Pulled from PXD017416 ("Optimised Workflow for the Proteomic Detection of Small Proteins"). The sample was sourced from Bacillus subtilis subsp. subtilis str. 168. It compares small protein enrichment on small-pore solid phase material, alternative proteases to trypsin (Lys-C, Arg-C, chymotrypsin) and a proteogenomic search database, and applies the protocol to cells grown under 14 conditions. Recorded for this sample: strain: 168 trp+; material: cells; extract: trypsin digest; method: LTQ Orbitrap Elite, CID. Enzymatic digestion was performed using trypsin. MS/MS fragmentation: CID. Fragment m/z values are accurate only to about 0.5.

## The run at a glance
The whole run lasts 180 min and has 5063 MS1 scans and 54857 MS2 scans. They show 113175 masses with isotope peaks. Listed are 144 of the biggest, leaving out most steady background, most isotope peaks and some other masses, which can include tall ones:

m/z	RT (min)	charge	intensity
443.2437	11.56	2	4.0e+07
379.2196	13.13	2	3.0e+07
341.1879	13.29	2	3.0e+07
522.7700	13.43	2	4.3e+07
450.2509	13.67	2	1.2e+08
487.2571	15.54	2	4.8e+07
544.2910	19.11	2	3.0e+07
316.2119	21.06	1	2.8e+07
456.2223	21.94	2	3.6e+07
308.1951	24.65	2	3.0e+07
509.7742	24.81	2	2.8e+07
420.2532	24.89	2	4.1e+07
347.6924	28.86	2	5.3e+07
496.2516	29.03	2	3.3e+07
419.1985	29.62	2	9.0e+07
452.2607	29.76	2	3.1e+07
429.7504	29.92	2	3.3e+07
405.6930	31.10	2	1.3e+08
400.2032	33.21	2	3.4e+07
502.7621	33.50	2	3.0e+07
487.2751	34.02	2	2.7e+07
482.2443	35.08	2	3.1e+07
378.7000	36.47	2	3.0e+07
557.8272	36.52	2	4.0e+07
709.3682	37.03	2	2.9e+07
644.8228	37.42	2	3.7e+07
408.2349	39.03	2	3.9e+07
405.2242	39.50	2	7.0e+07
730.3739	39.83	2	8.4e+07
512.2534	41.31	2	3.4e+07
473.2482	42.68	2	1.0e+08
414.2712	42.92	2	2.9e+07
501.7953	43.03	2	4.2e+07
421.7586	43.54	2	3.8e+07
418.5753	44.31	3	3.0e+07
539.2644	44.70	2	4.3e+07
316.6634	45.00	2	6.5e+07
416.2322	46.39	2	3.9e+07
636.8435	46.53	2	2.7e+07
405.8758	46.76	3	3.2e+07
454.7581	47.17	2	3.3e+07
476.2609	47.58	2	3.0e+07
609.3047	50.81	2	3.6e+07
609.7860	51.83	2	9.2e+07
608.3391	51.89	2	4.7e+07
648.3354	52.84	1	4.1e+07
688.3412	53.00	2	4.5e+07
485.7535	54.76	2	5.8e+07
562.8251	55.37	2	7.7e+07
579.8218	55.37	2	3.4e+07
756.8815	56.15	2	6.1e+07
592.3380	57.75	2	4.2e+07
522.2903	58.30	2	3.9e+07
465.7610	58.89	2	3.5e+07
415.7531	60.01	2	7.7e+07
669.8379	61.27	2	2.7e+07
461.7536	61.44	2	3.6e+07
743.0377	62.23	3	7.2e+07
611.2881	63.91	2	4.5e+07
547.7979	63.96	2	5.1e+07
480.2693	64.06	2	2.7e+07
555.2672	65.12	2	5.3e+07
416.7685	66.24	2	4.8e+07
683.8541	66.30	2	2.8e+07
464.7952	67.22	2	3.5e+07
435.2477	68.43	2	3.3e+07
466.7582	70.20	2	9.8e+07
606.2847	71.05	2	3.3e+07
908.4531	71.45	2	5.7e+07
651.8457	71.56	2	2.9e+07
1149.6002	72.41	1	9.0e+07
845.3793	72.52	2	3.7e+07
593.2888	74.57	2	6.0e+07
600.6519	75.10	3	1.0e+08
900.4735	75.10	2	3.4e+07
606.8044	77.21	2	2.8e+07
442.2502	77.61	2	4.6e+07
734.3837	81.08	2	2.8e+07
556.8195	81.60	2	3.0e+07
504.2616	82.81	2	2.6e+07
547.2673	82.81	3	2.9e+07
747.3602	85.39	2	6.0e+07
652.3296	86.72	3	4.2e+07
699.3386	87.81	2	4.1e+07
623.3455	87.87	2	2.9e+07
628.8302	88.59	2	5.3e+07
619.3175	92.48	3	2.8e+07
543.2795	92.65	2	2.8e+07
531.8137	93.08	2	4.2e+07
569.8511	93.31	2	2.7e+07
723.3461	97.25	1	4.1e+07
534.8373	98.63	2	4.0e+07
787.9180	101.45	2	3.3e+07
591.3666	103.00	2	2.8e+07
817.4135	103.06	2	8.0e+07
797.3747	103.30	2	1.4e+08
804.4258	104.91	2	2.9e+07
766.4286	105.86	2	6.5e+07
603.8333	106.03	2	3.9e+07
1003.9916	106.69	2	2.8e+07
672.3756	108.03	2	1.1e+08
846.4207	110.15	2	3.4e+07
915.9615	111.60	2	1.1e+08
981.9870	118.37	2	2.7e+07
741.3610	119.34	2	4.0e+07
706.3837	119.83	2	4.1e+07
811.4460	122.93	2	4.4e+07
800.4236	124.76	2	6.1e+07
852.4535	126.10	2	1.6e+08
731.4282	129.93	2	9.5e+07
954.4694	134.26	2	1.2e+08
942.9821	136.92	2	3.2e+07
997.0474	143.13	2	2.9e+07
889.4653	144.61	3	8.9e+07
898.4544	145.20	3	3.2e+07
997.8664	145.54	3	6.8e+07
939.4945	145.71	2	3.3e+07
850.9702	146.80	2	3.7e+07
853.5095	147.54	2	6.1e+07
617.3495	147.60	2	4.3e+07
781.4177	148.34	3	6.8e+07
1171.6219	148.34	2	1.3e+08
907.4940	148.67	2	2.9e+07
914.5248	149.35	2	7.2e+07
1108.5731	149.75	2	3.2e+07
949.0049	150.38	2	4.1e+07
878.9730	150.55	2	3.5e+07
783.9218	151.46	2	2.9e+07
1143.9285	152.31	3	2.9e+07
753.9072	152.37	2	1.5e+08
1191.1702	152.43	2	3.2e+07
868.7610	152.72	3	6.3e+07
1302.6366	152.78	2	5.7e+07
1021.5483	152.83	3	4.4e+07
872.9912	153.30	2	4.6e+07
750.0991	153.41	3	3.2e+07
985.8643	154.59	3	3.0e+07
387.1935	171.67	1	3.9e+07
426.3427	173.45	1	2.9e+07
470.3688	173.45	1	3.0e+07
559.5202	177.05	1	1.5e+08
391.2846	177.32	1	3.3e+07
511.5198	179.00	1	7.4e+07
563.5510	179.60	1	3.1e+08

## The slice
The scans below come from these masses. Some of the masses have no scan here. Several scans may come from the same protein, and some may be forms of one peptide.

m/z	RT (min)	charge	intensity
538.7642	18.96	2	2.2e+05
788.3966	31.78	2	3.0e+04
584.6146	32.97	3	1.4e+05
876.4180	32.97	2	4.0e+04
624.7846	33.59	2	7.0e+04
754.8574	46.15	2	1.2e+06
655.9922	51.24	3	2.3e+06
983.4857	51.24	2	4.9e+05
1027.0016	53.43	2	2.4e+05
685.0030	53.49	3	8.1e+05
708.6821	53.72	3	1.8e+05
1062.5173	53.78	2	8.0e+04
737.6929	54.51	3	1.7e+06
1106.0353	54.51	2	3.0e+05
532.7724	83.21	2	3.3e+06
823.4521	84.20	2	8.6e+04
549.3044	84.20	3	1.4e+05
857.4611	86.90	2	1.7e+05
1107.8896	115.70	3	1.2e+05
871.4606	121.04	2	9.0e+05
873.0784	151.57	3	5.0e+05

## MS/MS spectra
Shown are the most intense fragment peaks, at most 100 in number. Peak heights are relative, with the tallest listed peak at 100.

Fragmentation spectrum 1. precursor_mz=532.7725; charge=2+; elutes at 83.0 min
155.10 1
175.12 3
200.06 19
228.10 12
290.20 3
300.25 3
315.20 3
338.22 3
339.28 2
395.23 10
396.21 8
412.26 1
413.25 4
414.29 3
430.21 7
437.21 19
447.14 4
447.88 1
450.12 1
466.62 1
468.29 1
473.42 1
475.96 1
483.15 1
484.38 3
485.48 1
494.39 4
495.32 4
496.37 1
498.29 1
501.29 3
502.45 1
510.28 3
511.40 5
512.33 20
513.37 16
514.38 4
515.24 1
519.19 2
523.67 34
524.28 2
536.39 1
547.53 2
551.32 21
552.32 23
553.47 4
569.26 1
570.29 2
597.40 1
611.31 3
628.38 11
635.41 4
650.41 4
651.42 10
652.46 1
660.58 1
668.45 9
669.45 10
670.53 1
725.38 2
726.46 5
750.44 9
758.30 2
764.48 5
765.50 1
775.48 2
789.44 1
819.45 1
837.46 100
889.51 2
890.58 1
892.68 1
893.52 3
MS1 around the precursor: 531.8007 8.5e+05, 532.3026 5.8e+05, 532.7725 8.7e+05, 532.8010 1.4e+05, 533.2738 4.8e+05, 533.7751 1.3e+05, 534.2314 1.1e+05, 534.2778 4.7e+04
Peak annotations: 175.12 y1, 290.20 y2, 437.21 y3, 635.41 y5, 750.44 y6, 837.46 y7, 228.10 b2, 315.20 b3, 430.21 b4, 628.38 b6, 511.40 b5-H2O, 200.06 a2, 501.29 a5, 523.67 precursor-H2O 2+
Shortlist:
1. (+57.02)-GISDVVFDR (confidence 65%)
2. anything else (confidence 35%)
From: Large ribosomal subunit protein uL18 (rplR, P46899), if the peptide is right

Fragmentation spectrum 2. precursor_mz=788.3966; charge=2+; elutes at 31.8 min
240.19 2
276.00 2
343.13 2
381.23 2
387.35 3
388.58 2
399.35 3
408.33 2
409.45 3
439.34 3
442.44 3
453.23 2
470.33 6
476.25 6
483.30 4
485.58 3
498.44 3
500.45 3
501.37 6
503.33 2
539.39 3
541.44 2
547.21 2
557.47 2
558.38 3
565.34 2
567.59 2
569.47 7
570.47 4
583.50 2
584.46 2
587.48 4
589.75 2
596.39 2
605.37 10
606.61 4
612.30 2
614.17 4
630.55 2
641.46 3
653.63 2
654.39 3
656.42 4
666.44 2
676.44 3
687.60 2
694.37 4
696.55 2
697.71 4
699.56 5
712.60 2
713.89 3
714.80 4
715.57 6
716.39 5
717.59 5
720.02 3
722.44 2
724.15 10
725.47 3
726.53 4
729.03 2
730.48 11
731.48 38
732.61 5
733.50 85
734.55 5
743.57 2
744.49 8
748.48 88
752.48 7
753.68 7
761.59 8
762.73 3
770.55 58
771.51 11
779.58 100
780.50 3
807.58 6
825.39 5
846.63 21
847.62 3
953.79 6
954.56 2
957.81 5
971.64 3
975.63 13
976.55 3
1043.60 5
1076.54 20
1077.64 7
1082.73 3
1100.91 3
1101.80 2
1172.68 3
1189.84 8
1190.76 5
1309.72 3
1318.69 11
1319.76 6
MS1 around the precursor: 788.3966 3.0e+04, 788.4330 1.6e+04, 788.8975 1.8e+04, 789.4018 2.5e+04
Peak annotations: 476.25 y4, 605.37 y5, 733.50 y6, 846.63 y7, 975.63 y8, 1076.54 y9, 1189.84 y10, 1318.69 y11, 724.15 y12 2+, 387.35 b3, 500.45 b4, 730.48 b6, 971.64 b8, 1172.68 y10-NH3, 240.19 b2-H2O, 483.30 b4-NH3, 583.50 b5-H2O, 1082.73 b9-H2O, 779.58 precursor-H2O 2+, 734.55 y6 iso1, 847.62 y7 iso1, 976.55 y8 iso1, 1077.64 y9 iso1, 1190.76 y10 iso1, 1319.76 y11 iso1
Shortlist:
1. EKELTELQENQSK (confidence 99%)
From: Peptidoglycan DL-endopeptidase CwlO (cwlO, P40767)

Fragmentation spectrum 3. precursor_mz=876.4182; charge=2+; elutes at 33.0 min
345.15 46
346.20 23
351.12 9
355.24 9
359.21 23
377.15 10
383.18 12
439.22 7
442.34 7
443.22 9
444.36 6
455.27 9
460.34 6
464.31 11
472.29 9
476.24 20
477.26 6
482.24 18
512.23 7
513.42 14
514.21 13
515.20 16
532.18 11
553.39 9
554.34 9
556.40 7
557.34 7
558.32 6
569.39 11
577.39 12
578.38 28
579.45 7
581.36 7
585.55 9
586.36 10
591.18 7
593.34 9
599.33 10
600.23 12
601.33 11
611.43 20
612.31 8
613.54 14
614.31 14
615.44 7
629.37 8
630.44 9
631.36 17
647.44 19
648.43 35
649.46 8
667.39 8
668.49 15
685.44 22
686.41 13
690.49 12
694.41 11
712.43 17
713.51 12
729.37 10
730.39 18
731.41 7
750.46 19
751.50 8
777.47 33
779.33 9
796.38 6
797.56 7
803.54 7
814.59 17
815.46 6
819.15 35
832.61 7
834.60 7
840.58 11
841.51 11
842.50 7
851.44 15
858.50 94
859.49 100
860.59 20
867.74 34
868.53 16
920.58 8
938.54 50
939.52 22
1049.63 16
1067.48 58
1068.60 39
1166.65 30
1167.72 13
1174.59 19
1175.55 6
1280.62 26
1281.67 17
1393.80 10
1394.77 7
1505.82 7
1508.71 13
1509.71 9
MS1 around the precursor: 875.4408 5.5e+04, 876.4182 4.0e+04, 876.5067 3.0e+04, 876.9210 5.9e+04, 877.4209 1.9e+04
Peak annotations: 578.38 y6, 750.46 y8, 851.44 y9, 938.54 y10, 1067.48 y11, 1166.65 y12, 1280.62 y13, 1393.80 y14, 1508.71 y15, 819.15 y16 2+, 359.21 b3, 472.29 b4, 586.36 b5, 685.44 b6, 814.59 b7, 1174.59 b11, 803.54 b16 2+, 460.34 y5-NH3, 920.58 y10-H2O, 455.27 b4-NH3, 569.39 b5-NH3, 667.39 b6-H2O, 796.38 b7-H2O, 797.56 b7-NH3, 867.74 precursor-H2O 2+, 579.45 y6 iso1, 686.41 b6 iso1, 751.50 y8 iso1, 815.46 b7 iso1, 939.52 y10 iso1, 1068.60 y11 iso1, 1167.72 y12 iso1, 1175.55 b11 iso1, 1281.67 y13 iso1, 1394.77 y14 iso1, 1509.71 y15 iso1
Shortlist:
1. DKDLNVESTGDTSAATK (confidence 99%)
From: Large ribosomal subunit protein uL18 (rplR, P46899)

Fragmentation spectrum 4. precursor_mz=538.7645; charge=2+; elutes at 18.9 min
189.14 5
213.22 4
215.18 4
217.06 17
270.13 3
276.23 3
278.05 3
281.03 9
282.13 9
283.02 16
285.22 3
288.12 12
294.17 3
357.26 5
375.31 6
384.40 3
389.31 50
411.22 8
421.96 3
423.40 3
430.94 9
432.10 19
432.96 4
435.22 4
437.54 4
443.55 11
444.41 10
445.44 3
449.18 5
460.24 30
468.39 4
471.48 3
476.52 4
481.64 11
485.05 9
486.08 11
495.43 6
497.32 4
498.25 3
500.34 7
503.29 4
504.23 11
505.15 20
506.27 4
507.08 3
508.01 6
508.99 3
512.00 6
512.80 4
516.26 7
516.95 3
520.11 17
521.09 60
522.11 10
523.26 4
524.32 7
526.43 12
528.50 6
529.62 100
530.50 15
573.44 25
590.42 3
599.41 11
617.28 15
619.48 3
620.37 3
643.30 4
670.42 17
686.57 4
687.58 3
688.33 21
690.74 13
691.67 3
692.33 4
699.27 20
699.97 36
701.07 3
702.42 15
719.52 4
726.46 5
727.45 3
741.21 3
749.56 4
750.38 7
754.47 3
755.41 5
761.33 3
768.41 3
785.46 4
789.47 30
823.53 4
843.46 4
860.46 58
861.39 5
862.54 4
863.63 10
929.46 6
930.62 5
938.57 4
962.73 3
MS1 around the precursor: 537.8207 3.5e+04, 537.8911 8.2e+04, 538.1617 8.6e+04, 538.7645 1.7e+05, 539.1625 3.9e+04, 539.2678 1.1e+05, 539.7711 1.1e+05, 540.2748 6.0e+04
Peak annotations: 389.31 y3, 460.24 y4, 573.44 y5, 702.42 y6, 789.47 y7, 860.46 y8, 430.94 y8 2+, 217.06 b2, 288.12 b3, 504.23 b5, 617.28 b6, 688.33 b7, 843.46 y8-NH3, 270.13 b3-H2O, 189.14 a2, 529.62 precursor-H2O 2+, 861.39 y8 iso1
Shortlist:
1. SEASELANQK (confidence 99%)
From: Peptidoglycan DL-endopeptidase CwlO (cwlO, P40767)

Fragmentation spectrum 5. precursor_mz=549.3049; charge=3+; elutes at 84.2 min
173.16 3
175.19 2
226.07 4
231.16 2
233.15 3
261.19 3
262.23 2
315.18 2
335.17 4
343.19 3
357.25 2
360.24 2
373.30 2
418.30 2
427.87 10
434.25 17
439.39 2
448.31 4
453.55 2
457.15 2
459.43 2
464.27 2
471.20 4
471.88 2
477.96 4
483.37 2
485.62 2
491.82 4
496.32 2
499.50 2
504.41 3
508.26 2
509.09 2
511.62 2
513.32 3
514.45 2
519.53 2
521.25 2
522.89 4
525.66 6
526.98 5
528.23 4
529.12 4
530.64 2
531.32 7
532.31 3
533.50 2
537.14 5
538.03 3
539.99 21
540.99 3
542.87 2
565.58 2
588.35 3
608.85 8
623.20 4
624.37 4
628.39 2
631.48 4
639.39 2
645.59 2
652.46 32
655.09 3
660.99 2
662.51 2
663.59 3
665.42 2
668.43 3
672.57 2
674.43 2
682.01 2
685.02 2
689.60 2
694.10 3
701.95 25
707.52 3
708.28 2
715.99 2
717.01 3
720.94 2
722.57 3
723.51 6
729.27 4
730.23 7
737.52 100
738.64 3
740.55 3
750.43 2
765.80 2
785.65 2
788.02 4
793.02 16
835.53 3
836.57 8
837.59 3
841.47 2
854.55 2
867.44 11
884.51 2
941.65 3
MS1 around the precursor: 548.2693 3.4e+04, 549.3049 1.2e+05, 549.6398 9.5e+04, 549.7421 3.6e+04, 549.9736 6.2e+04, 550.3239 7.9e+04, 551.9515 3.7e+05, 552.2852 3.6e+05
Peak annotations: 373.30 y3, 608.85 y11 2+, 652.46 y12 2+, 701.95 y13 2+, 737.52 y14 2+, 173.16 b2, 343.19 b4
Shortlist:
1. ATAVSSIVDADKDLIK (confidence 99%)
From: Peptidoglycan DL-endopeptidase CwlO (cwlO, P40767)

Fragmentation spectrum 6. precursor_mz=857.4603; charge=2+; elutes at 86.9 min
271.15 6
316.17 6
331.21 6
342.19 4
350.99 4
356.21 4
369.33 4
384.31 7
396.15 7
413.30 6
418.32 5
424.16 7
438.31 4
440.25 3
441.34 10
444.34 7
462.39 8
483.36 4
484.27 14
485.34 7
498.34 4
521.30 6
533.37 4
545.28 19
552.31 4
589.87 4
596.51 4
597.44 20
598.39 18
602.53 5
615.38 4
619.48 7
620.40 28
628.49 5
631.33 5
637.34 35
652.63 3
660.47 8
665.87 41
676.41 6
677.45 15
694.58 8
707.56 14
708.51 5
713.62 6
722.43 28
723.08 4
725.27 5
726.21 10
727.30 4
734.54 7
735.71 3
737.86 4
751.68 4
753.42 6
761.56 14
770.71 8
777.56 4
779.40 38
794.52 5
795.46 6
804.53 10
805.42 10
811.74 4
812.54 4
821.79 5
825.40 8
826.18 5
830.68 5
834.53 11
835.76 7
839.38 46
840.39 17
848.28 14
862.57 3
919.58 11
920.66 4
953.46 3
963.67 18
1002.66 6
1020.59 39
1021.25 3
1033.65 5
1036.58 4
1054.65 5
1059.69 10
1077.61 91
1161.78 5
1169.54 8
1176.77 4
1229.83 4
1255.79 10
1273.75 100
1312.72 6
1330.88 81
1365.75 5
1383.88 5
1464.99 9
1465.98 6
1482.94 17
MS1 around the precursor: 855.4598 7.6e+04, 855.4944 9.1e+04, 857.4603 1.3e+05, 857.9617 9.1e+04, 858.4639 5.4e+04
Peak annotations: 331.21 y3, 444.34 y4, 545.28 y5, 660.47 y6, 761.56 y7, 862.57 y8, 963.67 y9, 1020.59 y10, 1077.61 y11, 1176.77 y12, 1273.75 y13, 1330.88 y14, 665.87 y14 2+, 722.43 y15 2+, 779.40 y16 2+, 271.15 b3, 384.31 b4, 441.34 b5, 637.34 b7, 694.58 b8, 751.68 b9, 953.46 b11, 1054.65 b12, 1169.54 b13, 1383.88 b15, 1482.94 b16, 1002.66 y10-H2O, 1059.69 y11-H2O, 1255.79 y13-H2O, 1312.72 y14-H2O, 770.71 y16-H2O 2+, 424.16 b5-NH3, 521.30 b6-NH3, 619.48 b7-H2O, 620.40 b7-NH3, 676.41 b8-H2O, 677.45 b8-NH3, 734.54 b9-NH3, 834.53 b10-H2O, 1036.58 b12-H2O, 1365.75 b15-H2O, 1464.99 b16-H2O, 356.21 a4, 413.30 a5, 848.28 precursor-H2O 2+, 735.71 b9-NH3 iso1, 1465.98 b16-H2O iso1
Shortlist:
1. GVNLGPVGGTTTDTLVGR (confidence 99%)
From: Peptidoglycan DL-endopeptidase CwlO (cwlO, P40767)

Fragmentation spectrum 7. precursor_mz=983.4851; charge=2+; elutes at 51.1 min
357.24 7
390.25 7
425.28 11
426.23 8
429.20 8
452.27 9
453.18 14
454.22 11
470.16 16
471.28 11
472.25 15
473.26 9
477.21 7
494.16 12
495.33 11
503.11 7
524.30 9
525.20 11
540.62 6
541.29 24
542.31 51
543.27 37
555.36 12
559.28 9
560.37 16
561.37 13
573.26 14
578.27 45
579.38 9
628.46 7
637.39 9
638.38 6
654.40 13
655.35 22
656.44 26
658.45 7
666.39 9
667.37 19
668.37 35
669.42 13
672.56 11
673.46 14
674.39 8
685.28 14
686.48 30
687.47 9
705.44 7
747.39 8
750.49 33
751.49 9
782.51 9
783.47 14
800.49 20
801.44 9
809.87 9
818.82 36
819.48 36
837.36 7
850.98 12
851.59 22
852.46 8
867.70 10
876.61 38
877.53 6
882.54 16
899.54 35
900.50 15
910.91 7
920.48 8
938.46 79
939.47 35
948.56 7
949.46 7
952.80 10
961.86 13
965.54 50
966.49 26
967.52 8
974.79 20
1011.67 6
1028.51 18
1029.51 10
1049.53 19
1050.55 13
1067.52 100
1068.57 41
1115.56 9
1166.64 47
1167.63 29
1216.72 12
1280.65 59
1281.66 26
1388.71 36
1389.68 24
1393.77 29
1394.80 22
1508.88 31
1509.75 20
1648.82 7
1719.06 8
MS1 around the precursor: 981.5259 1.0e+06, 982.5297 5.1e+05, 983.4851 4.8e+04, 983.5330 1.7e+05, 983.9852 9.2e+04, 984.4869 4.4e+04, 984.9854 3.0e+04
Compared with scan 3, this peptide measures about 214.13 Da heavier. The peaks in common include scan 3's y9, y10, y11, y12, y13, y14, y15 and y16 2+. Shifted by that mass: that scan's b3 to 573.26 (b5 here), b4 to 686.48 (b6 here), b5 to 800.49 (b7 here), b6 to 899.54 (b8 here), b7 to 1028.51 (b9 here).
Peak annotations: 390.25 y4, 477.21 y5, 578.27 y6, 750.49 y8, 851.59 y9, 938.46 y10, 1067.52 y11, 1166.64 y12, 1280.65 y13, 1393.77 y14, 1508.88 y15, 818.82 y16 2+, 876.61 y17 2+, 573.26 b5, 686.48 b6, 800.49 b7, 899.54 b8, 1028.51 b9, 1115.56 b10, 1216.72 b11, 637.39 b12 2+, 1388.71 b13, 1719.06 b17, 560.37 y6-H2O, 920.48 y10-H2O, 1049.53 y11-H2O, 555.36 b5-H2O, 668.37 b6-H2O, 782.51 b7-H2O, 783.47 b7-NH3, 882.54 b8-NH3, 1011.67 b9-NH3, 658.45 a6, 974.79 precursor-H2O 2+, 579.38 y6 iso1, 687.47 b6 iso1, 751.49 y8 iso1, 801.44 b7 iso1, 852.46 y9 iso1, 900.50 b8 iso1, 939.47 y10 iso1, 1029.51 b9 iso1, 1068.57 y11 iso1, 1167.63 y12 iso1, 1281.66 y13 iso1, 1389.68 b13 iso1, 1394.80 y14 iso1, 1509.75 y15 iso1
Shortlist:
1. TLDKDLNVESTGDTSAATK (confidence 99%)
From: Large ribosomal subunit protein uL18 (rplR, P46899)

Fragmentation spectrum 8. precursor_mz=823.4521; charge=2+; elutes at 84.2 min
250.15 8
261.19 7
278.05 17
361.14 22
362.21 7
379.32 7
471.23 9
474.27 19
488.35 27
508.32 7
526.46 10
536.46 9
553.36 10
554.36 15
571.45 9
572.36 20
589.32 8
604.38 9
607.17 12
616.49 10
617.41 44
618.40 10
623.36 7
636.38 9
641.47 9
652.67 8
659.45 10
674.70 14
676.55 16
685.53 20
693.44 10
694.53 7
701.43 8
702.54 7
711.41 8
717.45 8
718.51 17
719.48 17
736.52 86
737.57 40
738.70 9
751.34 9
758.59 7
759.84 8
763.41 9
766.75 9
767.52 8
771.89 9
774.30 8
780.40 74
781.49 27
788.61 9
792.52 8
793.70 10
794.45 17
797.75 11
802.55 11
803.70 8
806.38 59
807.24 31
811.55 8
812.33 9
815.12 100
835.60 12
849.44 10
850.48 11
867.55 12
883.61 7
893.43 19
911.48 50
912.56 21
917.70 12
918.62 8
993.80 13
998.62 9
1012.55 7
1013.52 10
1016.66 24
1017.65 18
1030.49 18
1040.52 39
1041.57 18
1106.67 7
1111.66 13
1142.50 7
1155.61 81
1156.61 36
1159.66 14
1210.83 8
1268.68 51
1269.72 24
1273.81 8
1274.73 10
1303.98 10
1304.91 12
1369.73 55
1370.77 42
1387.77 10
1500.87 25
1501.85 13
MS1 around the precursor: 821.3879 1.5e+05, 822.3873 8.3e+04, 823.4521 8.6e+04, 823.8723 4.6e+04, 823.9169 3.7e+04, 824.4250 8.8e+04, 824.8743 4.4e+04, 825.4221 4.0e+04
Peak annotations: 488.35 y4, 616.49 y5, 802.55 y7, 917.70 y8, 1016.66 y9, 652.67 y12 2+, 1030.49 b11, 1273.81 b13, 471.23 y4-NH3, 1111.66 y10-H2O, 711.41 b8-H2O, 1012.55 b11-H2O, 1369.73 b14-NH3, 701.43 a8, 918.62 y8 iso1, 1017.65 y9 iso1, 1370.77 b14-NH3 iso1
Shortlist:
1. ATAVSSIVDADKDLIK (confidence 95%)
From: Peptidoglycan DL-endopeptidase CwlO (cwlO, P40767)

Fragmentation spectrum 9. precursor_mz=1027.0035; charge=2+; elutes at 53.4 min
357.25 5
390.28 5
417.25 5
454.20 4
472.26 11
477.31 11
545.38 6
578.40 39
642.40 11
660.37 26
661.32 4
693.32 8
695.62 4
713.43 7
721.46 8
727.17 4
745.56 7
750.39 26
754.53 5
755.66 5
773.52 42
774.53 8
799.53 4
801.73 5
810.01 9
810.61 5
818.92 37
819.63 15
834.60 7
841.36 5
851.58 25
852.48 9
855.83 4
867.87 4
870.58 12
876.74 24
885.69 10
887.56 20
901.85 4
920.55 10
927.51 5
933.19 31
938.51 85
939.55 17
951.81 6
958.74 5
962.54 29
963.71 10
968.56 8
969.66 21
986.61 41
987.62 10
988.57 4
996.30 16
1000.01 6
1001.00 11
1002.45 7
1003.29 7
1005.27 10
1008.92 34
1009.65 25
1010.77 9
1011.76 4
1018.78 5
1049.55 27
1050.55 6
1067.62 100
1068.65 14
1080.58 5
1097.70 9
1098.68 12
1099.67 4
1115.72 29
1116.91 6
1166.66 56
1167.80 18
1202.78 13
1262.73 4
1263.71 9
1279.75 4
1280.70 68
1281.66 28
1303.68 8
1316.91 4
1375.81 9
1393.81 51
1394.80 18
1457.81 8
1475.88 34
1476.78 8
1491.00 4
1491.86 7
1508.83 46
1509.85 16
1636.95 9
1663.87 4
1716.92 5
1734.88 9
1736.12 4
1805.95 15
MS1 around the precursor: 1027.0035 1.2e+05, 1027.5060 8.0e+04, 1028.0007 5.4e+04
Compared with scan 7, the neutral mass is about 87.04 Da heavier. Shared peaks include that scan's y10, y11, y12, y13, y14, y15, y16 2+ and y17 2+. Shifted by that mass: scan 7's b5 to 660.37 (b6 here), b6 to 773.52 (b7 here), b7 to 887.56 (b8 here), b8 to 986.61 (b9 here), b9 to 1115.72 (b10 here).
Peak annotations: 390.28 y4, 477.31 y5, 578.40 y6, 693.32 y7, 750.39 y8, 851.58 y9, 938.51 y10, 1067.62 y11, 1166.66 y12, 1280.70 y13, 1393.81 y14, 1508.83 y15, 1636.95 y16, 818.92 y16 2+, 876.74 y17 2+, 933.19 y18 2+, 417.25 b4, 545.38 b5, 660.37 b6, 773.52 b7, 887.56 b8, 986.61 b9, 1115.72 b10, 1202.78 b11, 1303.68 b12, 1475.88 b14, 1663.87 b16, 1734.88 b17, 1805.95 b18, 920.55 y10-H2O, 1049.55 y11-H2O, 1262.73 y13-H2O, 1263.71 y13-NH3, 1375.81 y14-H2O, 1491.86 y15-NH3, 810.01 y16-H2O 2+, 642.40 b6-H2O, 870.58 b8-NH3, 968.56 b9-H2O, 969.66 b9-NH3, 1097.70 b10-H2O, 1098.68 b10-NH3, 1457.81 b14-H2O, 1716.92 b17-H2O, 745.56 a7, 958.74 a9, 661.32 b6 iso1, 774.53 b7 iso1, 852.48 y9 iso1, 939.55 y10 iso1, 987.62 b9 iso1, 1068.65 y11 iso1, 1099.67 b10-NH3 iso1, 1116.91 b10 iso1, 1167.80 y12 iso1, 1281.66 y13 iso1, 1394.80 y14 iso1, 1476.78 b14 iso1, 1509.85 y15 iso1
Shortlist:
1. STLDKDLNVESTGDTSAATK (confidence 99%)
From: Large ribosomal subunit protein uL18 (rplR, P46899)

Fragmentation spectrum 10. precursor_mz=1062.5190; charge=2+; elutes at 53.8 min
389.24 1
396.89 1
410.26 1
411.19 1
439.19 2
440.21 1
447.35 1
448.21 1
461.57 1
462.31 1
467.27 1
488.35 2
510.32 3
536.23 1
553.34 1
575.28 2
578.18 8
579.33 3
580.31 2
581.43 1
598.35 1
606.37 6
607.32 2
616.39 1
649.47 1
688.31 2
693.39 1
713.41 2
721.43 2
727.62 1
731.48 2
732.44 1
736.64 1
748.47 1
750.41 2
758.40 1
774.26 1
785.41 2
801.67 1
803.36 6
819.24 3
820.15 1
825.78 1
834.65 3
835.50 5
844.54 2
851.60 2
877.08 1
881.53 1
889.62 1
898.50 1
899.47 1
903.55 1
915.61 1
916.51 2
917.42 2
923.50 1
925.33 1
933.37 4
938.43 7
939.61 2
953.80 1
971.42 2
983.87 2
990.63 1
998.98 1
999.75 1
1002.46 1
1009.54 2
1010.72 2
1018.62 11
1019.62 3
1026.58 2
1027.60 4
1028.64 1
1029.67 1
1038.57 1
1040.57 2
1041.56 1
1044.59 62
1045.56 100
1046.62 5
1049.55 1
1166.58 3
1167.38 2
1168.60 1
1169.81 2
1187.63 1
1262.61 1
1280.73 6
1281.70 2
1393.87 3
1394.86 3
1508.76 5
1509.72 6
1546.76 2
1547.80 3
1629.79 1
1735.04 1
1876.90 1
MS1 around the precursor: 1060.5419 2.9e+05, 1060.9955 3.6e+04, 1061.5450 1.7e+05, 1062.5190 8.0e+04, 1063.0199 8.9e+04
Against scan 9, the neutral mass is about 71.03 Da heavier. Shared peaks include that scan's y6, y9, y10, y12, y13, y14, y15 and y16 2+.
Peak annotations: 578.18 y6, 851.60 y9, 938.43 y10, 1166.58 y12, 1280.73 y13, 1393.87 y14, 1508.76 y15, 819.24 y16 2+, 579.33 y6 iso1, 939.61 y10 iso1, 1281.70 y13 iso1, 1394.86 y14 iso1
Shortlist:
1. ASTLDKDLNVESTGDTSAATK (confidence 99%)
From: Large ribosomal subunit protein uL18 (rplR, P46899)

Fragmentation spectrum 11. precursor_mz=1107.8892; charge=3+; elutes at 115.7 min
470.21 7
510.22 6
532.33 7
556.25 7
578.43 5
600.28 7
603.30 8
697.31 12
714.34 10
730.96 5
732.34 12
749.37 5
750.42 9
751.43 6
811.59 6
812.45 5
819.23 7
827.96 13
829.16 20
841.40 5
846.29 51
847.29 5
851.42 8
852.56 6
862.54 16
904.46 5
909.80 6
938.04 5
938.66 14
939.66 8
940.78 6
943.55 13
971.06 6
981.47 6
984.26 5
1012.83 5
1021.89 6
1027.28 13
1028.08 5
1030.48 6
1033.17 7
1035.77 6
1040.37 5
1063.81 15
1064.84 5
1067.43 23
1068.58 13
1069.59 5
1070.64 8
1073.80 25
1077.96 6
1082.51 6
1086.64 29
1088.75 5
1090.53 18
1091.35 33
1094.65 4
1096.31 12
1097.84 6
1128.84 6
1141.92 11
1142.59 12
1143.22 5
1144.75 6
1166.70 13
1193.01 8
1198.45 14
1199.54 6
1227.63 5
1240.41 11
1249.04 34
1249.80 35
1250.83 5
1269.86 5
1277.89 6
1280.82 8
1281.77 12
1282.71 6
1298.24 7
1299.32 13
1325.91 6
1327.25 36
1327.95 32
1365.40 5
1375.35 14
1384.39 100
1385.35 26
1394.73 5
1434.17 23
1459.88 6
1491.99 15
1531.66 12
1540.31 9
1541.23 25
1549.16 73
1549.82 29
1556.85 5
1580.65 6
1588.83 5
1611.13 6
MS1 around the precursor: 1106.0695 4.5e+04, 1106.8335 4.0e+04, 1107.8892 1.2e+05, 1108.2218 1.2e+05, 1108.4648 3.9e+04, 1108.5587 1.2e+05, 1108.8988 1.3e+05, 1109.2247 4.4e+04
Compared with scan 9, this peptide measures about 1268.65 Da heavier. Shared peaks include that scan's y8, y9, y11 and y12.
Peak annotations: 750.42 y8, 851.42 y9, 1067.43 y11, 1166.70 y12, 697.31 y14 2+, 1027.28 y20 2+, 1141.92 y23 2+, 1249.04 y25 2+, 1298.24 y26 2+, 556.25 b5, 1193.01 b23 2+, 732.34 y8-H2O, 1198.45 b12 or y24 2+, 1068.58 y11 iso1
Shortlist:
1. IIDDVNGVTLASASTLDKDLNVESTGDTSAATK (confidence 90%)
From: Large ribosomal subunit protein uL18 (rplR, P46899)

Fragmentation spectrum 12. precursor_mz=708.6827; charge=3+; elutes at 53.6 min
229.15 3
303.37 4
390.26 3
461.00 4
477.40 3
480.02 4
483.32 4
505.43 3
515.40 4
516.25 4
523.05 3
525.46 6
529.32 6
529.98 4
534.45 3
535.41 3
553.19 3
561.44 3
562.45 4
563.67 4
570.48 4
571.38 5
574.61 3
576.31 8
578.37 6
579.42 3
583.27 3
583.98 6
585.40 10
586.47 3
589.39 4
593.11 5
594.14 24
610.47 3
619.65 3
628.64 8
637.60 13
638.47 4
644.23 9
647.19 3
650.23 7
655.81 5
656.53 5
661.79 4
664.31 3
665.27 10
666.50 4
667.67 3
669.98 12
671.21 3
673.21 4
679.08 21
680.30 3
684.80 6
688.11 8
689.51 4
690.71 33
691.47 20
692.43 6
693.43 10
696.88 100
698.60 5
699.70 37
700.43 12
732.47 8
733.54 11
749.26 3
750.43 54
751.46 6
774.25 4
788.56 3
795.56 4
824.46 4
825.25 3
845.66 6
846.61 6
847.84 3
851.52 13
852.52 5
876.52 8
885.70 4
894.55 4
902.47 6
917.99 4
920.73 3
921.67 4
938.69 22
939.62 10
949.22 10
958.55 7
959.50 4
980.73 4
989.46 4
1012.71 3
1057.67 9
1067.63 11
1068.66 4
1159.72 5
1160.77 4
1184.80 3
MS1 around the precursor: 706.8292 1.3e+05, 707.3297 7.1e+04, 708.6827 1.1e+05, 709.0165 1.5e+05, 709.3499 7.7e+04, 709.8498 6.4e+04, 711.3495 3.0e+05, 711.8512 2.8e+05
Against scan 9, this peptide measures about 71.03 Da heavier. Shared peaks include scan 9's y4, y5, y6, y7, y8, y9, y11 and y17 2+. Moved by the same mass: scan 9's b8 to 958.55 (b9 here), b9 to 1057.67 (b10 here).
Peak annotations: 390.26 y4, 477.40 y5, 578.37 y6, 693.43 y7, 750.43 y8, 851.52 y9, 1067.63 y11, 696.88 y14 2+, 876.52 y17 2+, 958.55 b9, 1057.67 b10, 594.14 b11 2+, 637.60 b12 2+, 688.11 b13 2+, 824.46 b16 2+, 732.47 y8-H2O, 628.64 b12-H2O 2+, 579.42 y6 iso1, 751.46 y8 iso1, 852.52 y9 iso1, 959.50 b9 iso1, 1068.66 y11 iso1
Shortlist:
1. ASTLDKDLNVESTGDTSAATK (confidence 99%)
From: Large ribosomal subunit protein uL18 (rplR, P46899)

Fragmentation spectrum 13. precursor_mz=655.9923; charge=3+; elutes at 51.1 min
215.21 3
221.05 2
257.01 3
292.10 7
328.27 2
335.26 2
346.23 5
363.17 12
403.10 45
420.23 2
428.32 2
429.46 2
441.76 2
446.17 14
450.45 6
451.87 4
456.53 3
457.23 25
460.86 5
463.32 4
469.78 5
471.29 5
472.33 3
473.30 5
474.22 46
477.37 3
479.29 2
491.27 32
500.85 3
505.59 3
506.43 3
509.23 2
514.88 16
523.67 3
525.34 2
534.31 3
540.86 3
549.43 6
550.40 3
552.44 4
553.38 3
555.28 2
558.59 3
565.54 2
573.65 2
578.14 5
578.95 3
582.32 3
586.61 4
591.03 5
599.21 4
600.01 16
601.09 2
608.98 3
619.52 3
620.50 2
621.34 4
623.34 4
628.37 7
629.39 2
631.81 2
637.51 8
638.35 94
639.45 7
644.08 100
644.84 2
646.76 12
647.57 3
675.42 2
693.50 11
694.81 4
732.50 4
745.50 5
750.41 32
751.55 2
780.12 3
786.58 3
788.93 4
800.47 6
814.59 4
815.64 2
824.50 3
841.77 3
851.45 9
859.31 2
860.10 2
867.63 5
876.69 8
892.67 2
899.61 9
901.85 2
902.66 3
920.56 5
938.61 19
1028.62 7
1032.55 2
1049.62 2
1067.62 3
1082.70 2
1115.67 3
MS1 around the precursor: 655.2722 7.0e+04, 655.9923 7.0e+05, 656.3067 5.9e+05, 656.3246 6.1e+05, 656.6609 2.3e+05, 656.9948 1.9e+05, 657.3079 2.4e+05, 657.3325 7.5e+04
The same neutral mass as scan 7, in a different charge state and at about the same time. Shared peaks include scan 7's b8, b9, b10, y5, y8, y9, y10 and y11.
Peak annotations: 477.37 y5, 693.50 y7, 750.41 y8, 851.45 y9, 938.61 y10, 469.78 y10 2+, 1067.62 y11, 534.31 y11 2+, 215.21 b2, 800.47 b7, 899.61 b8, 1028.62 b9, 514.88 b9 2+, 1115.67 b10, 824.50 b16 2+, 675.42 y7-H2O, 600.01 b11-H2O 2+, 751.55 y8 iso1
Shortlist:
1. TLDKDLNVESTGDTSAATK (confidence 99%)
From: Large ribosomal subunit protein uL18 (rplR, P46899)

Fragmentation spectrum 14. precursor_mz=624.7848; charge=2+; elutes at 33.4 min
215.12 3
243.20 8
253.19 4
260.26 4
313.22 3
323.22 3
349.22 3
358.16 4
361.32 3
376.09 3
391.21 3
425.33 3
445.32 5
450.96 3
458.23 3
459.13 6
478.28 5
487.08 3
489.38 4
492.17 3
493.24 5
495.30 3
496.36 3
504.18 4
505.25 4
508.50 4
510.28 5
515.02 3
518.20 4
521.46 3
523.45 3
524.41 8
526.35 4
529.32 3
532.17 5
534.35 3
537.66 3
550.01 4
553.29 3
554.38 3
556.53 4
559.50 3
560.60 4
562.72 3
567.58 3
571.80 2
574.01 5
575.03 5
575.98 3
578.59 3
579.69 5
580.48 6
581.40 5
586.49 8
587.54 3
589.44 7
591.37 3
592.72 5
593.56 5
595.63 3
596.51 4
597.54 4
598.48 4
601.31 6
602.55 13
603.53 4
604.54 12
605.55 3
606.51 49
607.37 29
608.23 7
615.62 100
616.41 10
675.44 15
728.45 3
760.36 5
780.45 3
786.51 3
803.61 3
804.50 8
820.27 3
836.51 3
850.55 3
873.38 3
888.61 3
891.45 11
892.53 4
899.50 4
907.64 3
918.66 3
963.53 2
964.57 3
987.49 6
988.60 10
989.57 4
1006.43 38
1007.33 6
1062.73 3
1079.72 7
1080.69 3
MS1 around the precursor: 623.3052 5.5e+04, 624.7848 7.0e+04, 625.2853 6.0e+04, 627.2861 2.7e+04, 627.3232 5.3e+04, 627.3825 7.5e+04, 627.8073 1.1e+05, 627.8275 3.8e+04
Peak annotations: 376.09 y3, 489.38 y4, 604.54 y5, 675.44 y6, 804.50 y7, 891.45 y8, 1006.43 y9, 243.20 b2, 445.32 b4, 760.36 b7, 987.49 b9, 586.49 y5-H2O, 988.60 y9-H2O, 215.12 a2, 615.62 precursor-H2O 2+, 587.54 y5-H2O iso1, 605.55 y5 iso1, 892.53 y8 iso1, 989.57 y9-H2O iso1, 1007.33 y9 iso1
Shortlist:
1. LEDSEADLNDK (confidence 99%)
From: Peptidoglycan DL-endopeptidase CwlO (cwlO, P40767)

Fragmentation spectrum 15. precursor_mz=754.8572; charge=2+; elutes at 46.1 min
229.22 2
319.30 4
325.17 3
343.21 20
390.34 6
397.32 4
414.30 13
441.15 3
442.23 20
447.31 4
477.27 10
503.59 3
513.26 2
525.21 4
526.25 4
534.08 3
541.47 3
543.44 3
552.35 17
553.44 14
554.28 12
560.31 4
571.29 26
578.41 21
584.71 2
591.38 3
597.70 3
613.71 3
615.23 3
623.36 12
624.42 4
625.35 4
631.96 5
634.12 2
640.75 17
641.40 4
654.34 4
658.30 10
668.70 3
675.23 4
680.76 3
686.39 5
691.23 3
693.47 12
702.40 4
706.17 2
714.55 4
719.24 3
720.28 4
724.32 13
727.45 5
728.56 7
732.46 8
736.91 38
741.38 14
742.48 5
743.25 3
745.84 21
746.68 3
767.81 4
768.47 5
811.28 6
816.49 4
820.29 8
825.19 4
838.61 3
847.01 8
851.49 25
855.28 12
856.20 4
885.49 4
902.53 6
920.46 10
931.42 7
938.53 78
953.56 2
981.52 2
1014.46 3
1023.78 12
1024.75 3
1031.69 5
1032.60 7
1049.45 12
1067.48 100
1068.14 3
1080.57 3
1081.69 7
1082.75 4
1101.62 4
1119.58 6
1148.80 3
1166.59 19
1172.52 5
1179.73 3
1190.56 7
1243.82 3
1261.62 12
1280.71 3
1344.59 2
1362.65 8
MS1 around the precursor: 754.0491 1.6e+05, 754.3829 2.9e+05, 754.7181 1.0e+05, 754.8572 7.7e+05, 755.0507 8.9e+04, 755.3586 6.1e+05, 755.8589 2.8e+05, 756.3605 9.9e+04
Compared with scan 3, this peptide measures about 243.12 Da lighter. Shared peaks include that scan's y6, y9, y10, y11, y12 and y13. Moved by the same mass: that scan's b4 to 229.22 (b2 here), b5 to 343.21 (b3 here), b6 to 442.23 (b4 here), b7 to 571.29 (b5 here), b11 to 931.42 (b9 here).
Peak annotations: 319.30 y3, 390.34 y4, 477.27 y5, 578.41 y6, 693.47 y7, 851.49 y9, 938.53 y10, 1067.48 y11, 1166.59 y12, 1280.71 y13, 640.75 y13 2+, 229.22 b2, 343.21 b3, 442.23 b4, 571.29 b5, 658.30 b6, 816.49 b8, 931.42 b9, 1032.60 b10, 1119.58 b11, 1190.56 b12, 1261.62 b13, 1362.65 b14, 560.31 y6-H2O, 732.46 y8-H2O, 920.46 y10-H2O, 1049.45 y11-H2O, 325.17 b3-H2O, 641.40 b6-NH3, 741.38 b7-H2O, 1014.46 b10-H2O, 1172.52 b12-H2O, 1344.59 b14-H2O, 414.30 a4, 745.84 precursor-H2O 2+
Shortlist:
1. DLNVESTGDTSAATK (confidence 99%)
From: Large ribosomal subunit protein uL18 (rplR, P46899)

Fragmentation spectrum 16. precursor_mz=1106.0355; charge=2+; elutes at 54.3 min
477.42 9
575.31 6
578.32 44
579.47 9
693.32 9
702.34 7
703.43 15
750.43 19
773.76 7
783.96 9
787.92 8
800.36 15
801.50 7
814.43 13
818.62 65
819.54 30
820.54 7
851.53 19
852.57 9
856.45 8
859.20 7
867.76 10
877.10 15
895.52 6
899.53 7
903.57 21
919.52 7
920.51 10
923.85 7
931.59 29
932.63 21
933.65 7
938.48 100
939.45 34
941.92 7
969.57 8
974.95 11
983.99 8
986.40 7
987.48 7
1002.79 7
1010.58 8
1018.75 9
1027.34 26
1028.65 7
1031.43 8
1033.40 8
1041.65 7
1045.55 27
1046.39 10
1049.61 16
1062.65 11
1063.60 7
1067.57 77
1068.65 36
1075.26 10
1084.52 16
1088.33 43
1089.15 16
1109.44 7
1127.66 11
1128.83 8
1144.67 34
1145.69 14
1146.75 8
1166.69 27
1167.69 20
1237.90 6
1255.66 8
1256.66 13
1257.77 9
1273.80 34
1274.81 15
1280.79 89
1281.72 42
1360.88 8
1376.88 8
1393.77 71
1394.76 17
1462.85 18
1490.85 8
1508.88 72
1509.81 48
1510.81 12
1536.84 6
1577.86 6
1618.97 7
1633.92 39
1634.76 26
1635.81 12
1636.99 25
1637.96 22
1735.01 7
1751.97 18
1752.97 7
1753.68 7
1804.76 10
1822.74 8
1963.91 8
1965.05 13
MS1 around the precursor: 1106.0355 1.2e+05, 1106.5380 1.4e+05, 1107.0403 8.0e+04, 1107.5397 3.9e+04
Compared with scan 12, the neutral mass is about 87.03 Da heavier. The peaks in common include scan 12's y5, y6, y7, y8, y9 and y11. Moved by the same mass: that scan's b9 to 1045.55 (b10 here), b10 to 1144.67 (b11 here).
Peak annotations: 477.42 y5, 578.32 y6, 693.32 y7, 750.43 y8, 851.53 y9, 938.48 y10, 1067.57 y11, 1166.69 y12, 1280.79 y13, 1393.77 y14, 1508.88 y15, 1636.99 y16, 1751.97 y17, 1027.34 y20 2+, 1062.65 y21 2+, 575.31 b6, 703.43 b7, 818.62 b8, 931.59 b9, 1045.55 b10, 1144.67 b11, 1273.80 b12, 1360.88 b13, 1633.92 b16, 1963.91 b20, 920.51 y10-H2O, 1049.61 y11-H2O, 1376.88 y14-NH3, 1618.97 y16-H2O, 800.36 b8-H2O, 1028.65 b10-NH3, 1127.66 b11-NH3, 1255.66 b12-H2O, 1256.66 b12-NH3, 903.57 a9, 1490.85 y15-H2O or a15, 579.47 y6 iso1, 819.54 b8 iso1, 852.57 y9 iso1, 932.63 b9 iso1, 939.45 y10 iso1, 1046.39 b10 iso1, 1068.65 y11 iso1, 1128.83 b11-NH3 iso1, 1145.69 b11 iso1, 1167.69 y12 iso1, 1257.77 b12-NH3 iso1, 1274.81 b12 iso1, 1281.72 y13 iso1, 1394.76 y14 iso1, 1509.81 y15 iso1, 1634.76 b16 iso1, 1637.96 y16 iso1, 1752.97 y17 iso1
Shortlist:
1. SASTLDKDLNVESTGDTSAATK (confidence 99%)
From: Large ribosomal subunit protein uL18 (rplR, P46899)

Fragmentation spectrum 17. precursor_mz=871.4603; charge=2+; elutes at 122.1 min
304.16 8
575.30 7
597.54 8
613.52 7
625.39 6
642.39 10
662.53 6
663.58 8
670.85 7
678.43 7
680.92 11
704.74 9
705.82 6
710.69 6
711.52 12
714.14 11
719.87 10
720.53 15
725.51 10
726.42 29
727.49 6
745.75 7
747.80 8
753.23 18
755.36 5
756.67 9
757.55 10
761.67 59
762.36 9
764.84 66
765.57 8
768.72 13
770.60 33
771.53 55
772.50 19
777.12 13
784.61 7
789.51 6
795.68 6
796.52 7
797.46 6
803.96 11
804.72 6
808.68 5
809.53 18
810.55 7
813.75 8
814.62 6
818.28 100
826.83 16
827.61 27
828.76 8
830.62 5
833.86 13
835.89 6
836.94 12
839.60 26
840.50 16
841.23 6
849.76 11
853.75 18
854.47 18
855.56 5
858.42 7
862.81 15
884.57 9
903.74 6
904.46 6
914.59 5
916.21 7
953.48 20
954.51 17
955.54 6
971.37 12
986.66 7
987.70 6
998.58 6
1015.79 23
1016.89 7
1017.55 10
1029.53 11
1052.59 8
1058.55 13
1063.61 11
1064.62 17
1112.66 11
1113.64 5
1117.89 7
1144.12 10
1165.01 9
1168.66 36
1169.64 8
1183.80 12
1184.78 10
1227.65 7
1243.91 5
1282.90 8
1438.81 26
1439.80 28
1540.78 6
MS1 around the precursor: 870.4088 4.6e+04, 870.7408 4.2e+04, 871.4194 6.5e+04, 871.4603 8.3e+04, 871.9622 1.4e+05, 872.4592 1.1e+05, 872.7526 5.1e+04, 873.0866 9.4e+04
Peak annotations: 304.16 y3, 726.42 b6, 839.60 b7, 1168.66 b10, 1438.81 b13, 719.87 b13 2+, 770.60 b14 2+, 771.53 y8-NH3, 998.58 y10-H2O, 1112.66 y11-NH3, 1052.59 b9-NH3, 761.67 b14-H2O 2+, 727.49 b6 iso1, 772.50 y8-NH3 iso1, 840.50 b7 iso1, 1113.64 y11-NH3 iso1, 1169.64 b10 iso1, 1439.80 b13 iso1
Shortlist:
1. HIYAQIIDDVNGVTLA (confidence 99%)
From: Large ribosomal subunit protein uL18 (rplR, P46899)

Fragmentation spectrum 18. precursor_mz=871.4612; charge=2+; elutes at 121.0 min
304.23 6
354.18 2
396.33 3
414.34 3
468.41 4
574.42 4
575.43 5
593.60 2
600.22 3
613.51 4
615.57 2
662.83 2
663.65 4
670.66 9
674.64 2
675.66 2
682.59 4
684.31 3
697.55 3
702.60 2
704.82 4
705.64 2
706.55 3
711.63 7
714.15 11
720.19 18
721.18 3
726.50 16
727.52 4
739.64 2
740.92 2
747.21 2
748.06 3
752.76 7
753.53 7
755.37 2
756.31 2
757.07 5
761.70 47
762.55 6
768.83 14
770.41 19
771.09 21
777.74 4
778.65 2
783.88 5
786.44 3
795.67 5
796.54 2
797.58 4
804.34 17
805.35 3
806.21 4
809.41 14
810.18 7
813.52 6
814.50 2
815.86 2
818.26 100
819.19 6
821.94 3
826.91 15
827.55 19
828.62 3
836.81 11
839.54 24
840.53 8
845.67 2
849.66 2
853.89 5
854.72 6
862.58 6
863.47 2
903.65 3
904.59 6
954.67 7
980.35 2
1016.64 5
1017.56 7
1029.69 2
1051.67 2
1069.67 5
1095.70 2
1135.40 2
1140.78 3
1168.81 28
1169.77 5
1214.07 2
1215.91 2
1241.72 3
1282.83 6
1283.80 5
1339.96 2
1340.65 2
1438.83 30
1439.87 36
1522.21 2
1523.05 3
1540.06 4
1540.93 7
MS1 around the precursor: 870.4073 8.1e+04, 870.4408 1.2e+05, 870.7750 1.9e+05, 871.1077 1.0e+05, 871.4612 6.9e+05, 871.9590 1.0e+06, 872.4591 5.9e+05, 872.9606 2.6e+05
Same precursor as scan 17. Shared peaks include that scan's b6, b7, b10, b13, b13 2+ and y3.
Peak annotations: 304.23 y3, 574.42 y6, 903.65 y9, 1016.64 y10, 414.34 b3, 613.51 b5, 726.50 b6, 839.54 b7, 954.67 b8, 1069.67 b9, 1168.81 b10, 1282.83 b11, 670.66 b12 2+, 1438.83 b13, 720.19 b13 2+, 826.91 b15 2+, 396.33 b3-H2O, 1051.67 b9-H2O, 761.70 b14-H2O 2+, 818.26 b15-H2O 2+, 770.41 y8-H2O or b14 2+, 862.58 precursor-H2O 2+, 727.52 b6 iso1, 840.53 b7 iso1, 1169.77 b10 iso1, 1283.80 b11 iso1
Shortlist:
1. HIYAQIIDDVNGVTLA (confidence 99%)
From: Large ribosomal subunit protein uL18 (rplR, P46899)

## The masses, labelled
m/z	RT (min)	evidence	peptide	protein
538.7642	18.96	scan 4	SEASELANQK	cwlO
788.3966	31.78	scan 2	EKELTELQENQSK	cwlO
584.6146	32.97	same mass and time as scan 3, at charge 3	DKDLNVESTGDTSAATK	rplR
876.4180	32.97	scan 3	DKDLNVESTGDTSAATK	rplR
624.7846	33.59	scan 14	LEDSEADLNDK	cwlO
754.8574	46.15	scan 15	DLNVESTGDTSAATK	rplR
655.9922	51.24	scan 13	TLDKDLNVESTGDTSAATK	rplR
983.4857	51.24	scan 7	TLDKDLNVESTGDTSAATK	rplR
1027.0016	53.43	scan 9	STLDKDLNVESTGDTSAATK	rplR
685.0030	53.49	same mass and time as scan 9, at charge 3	STLDKDLNVESTGDTSAATK	rplR
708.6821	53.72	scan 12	ASTLDKDLNVESTGDTSAATK	rplR
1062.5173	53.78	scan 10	ASTLDKDLNVESTGDTSAATK	rplR
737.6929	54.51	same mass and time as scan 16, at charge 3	SASTLDKDLNVESTGDTSAATK	rplR
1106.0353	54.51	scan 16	SASTLDKDLNVESTGDTSAATK	rplR
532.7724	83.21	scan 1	(+57.02)-GISDVVFDR (uncertain)	rplR, if the peptide is right
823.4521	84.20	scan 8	ATAVSSIVDADKDLIK	cwlO
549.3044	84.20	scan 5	ATAVSSIVDADKDLIK	cwlO
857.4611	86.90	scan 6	GVNLGPVGGTTTDTLVGR	cwlO
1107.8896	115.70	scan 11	IIDDVNGVTLASASTLDKDLNVESTGDTSAATK	rplR
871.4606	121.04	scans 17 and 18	HIYAQIIDDVNGVTLA	rplR
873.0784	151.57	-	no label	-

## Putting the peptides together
- Scans 2, 4, 5, 6, 8 and 14: 5 peptides of Peptidoglycan DL-endopeptidase CwlO (cwlO, P40767). These scans cover residues 55-67, 154-169, 178-188, 236-245 and 389-406 of its 473 residues.
- Scans 3, 7, 9, 10, 11, 12, 13, 15, 16, 17 and 18: 8 peptides of Large ribosomal subunit protein uL18 (rplR, P46899). These scans cover residues 39-76 of its 120 residues. Scan 1 may belong here too.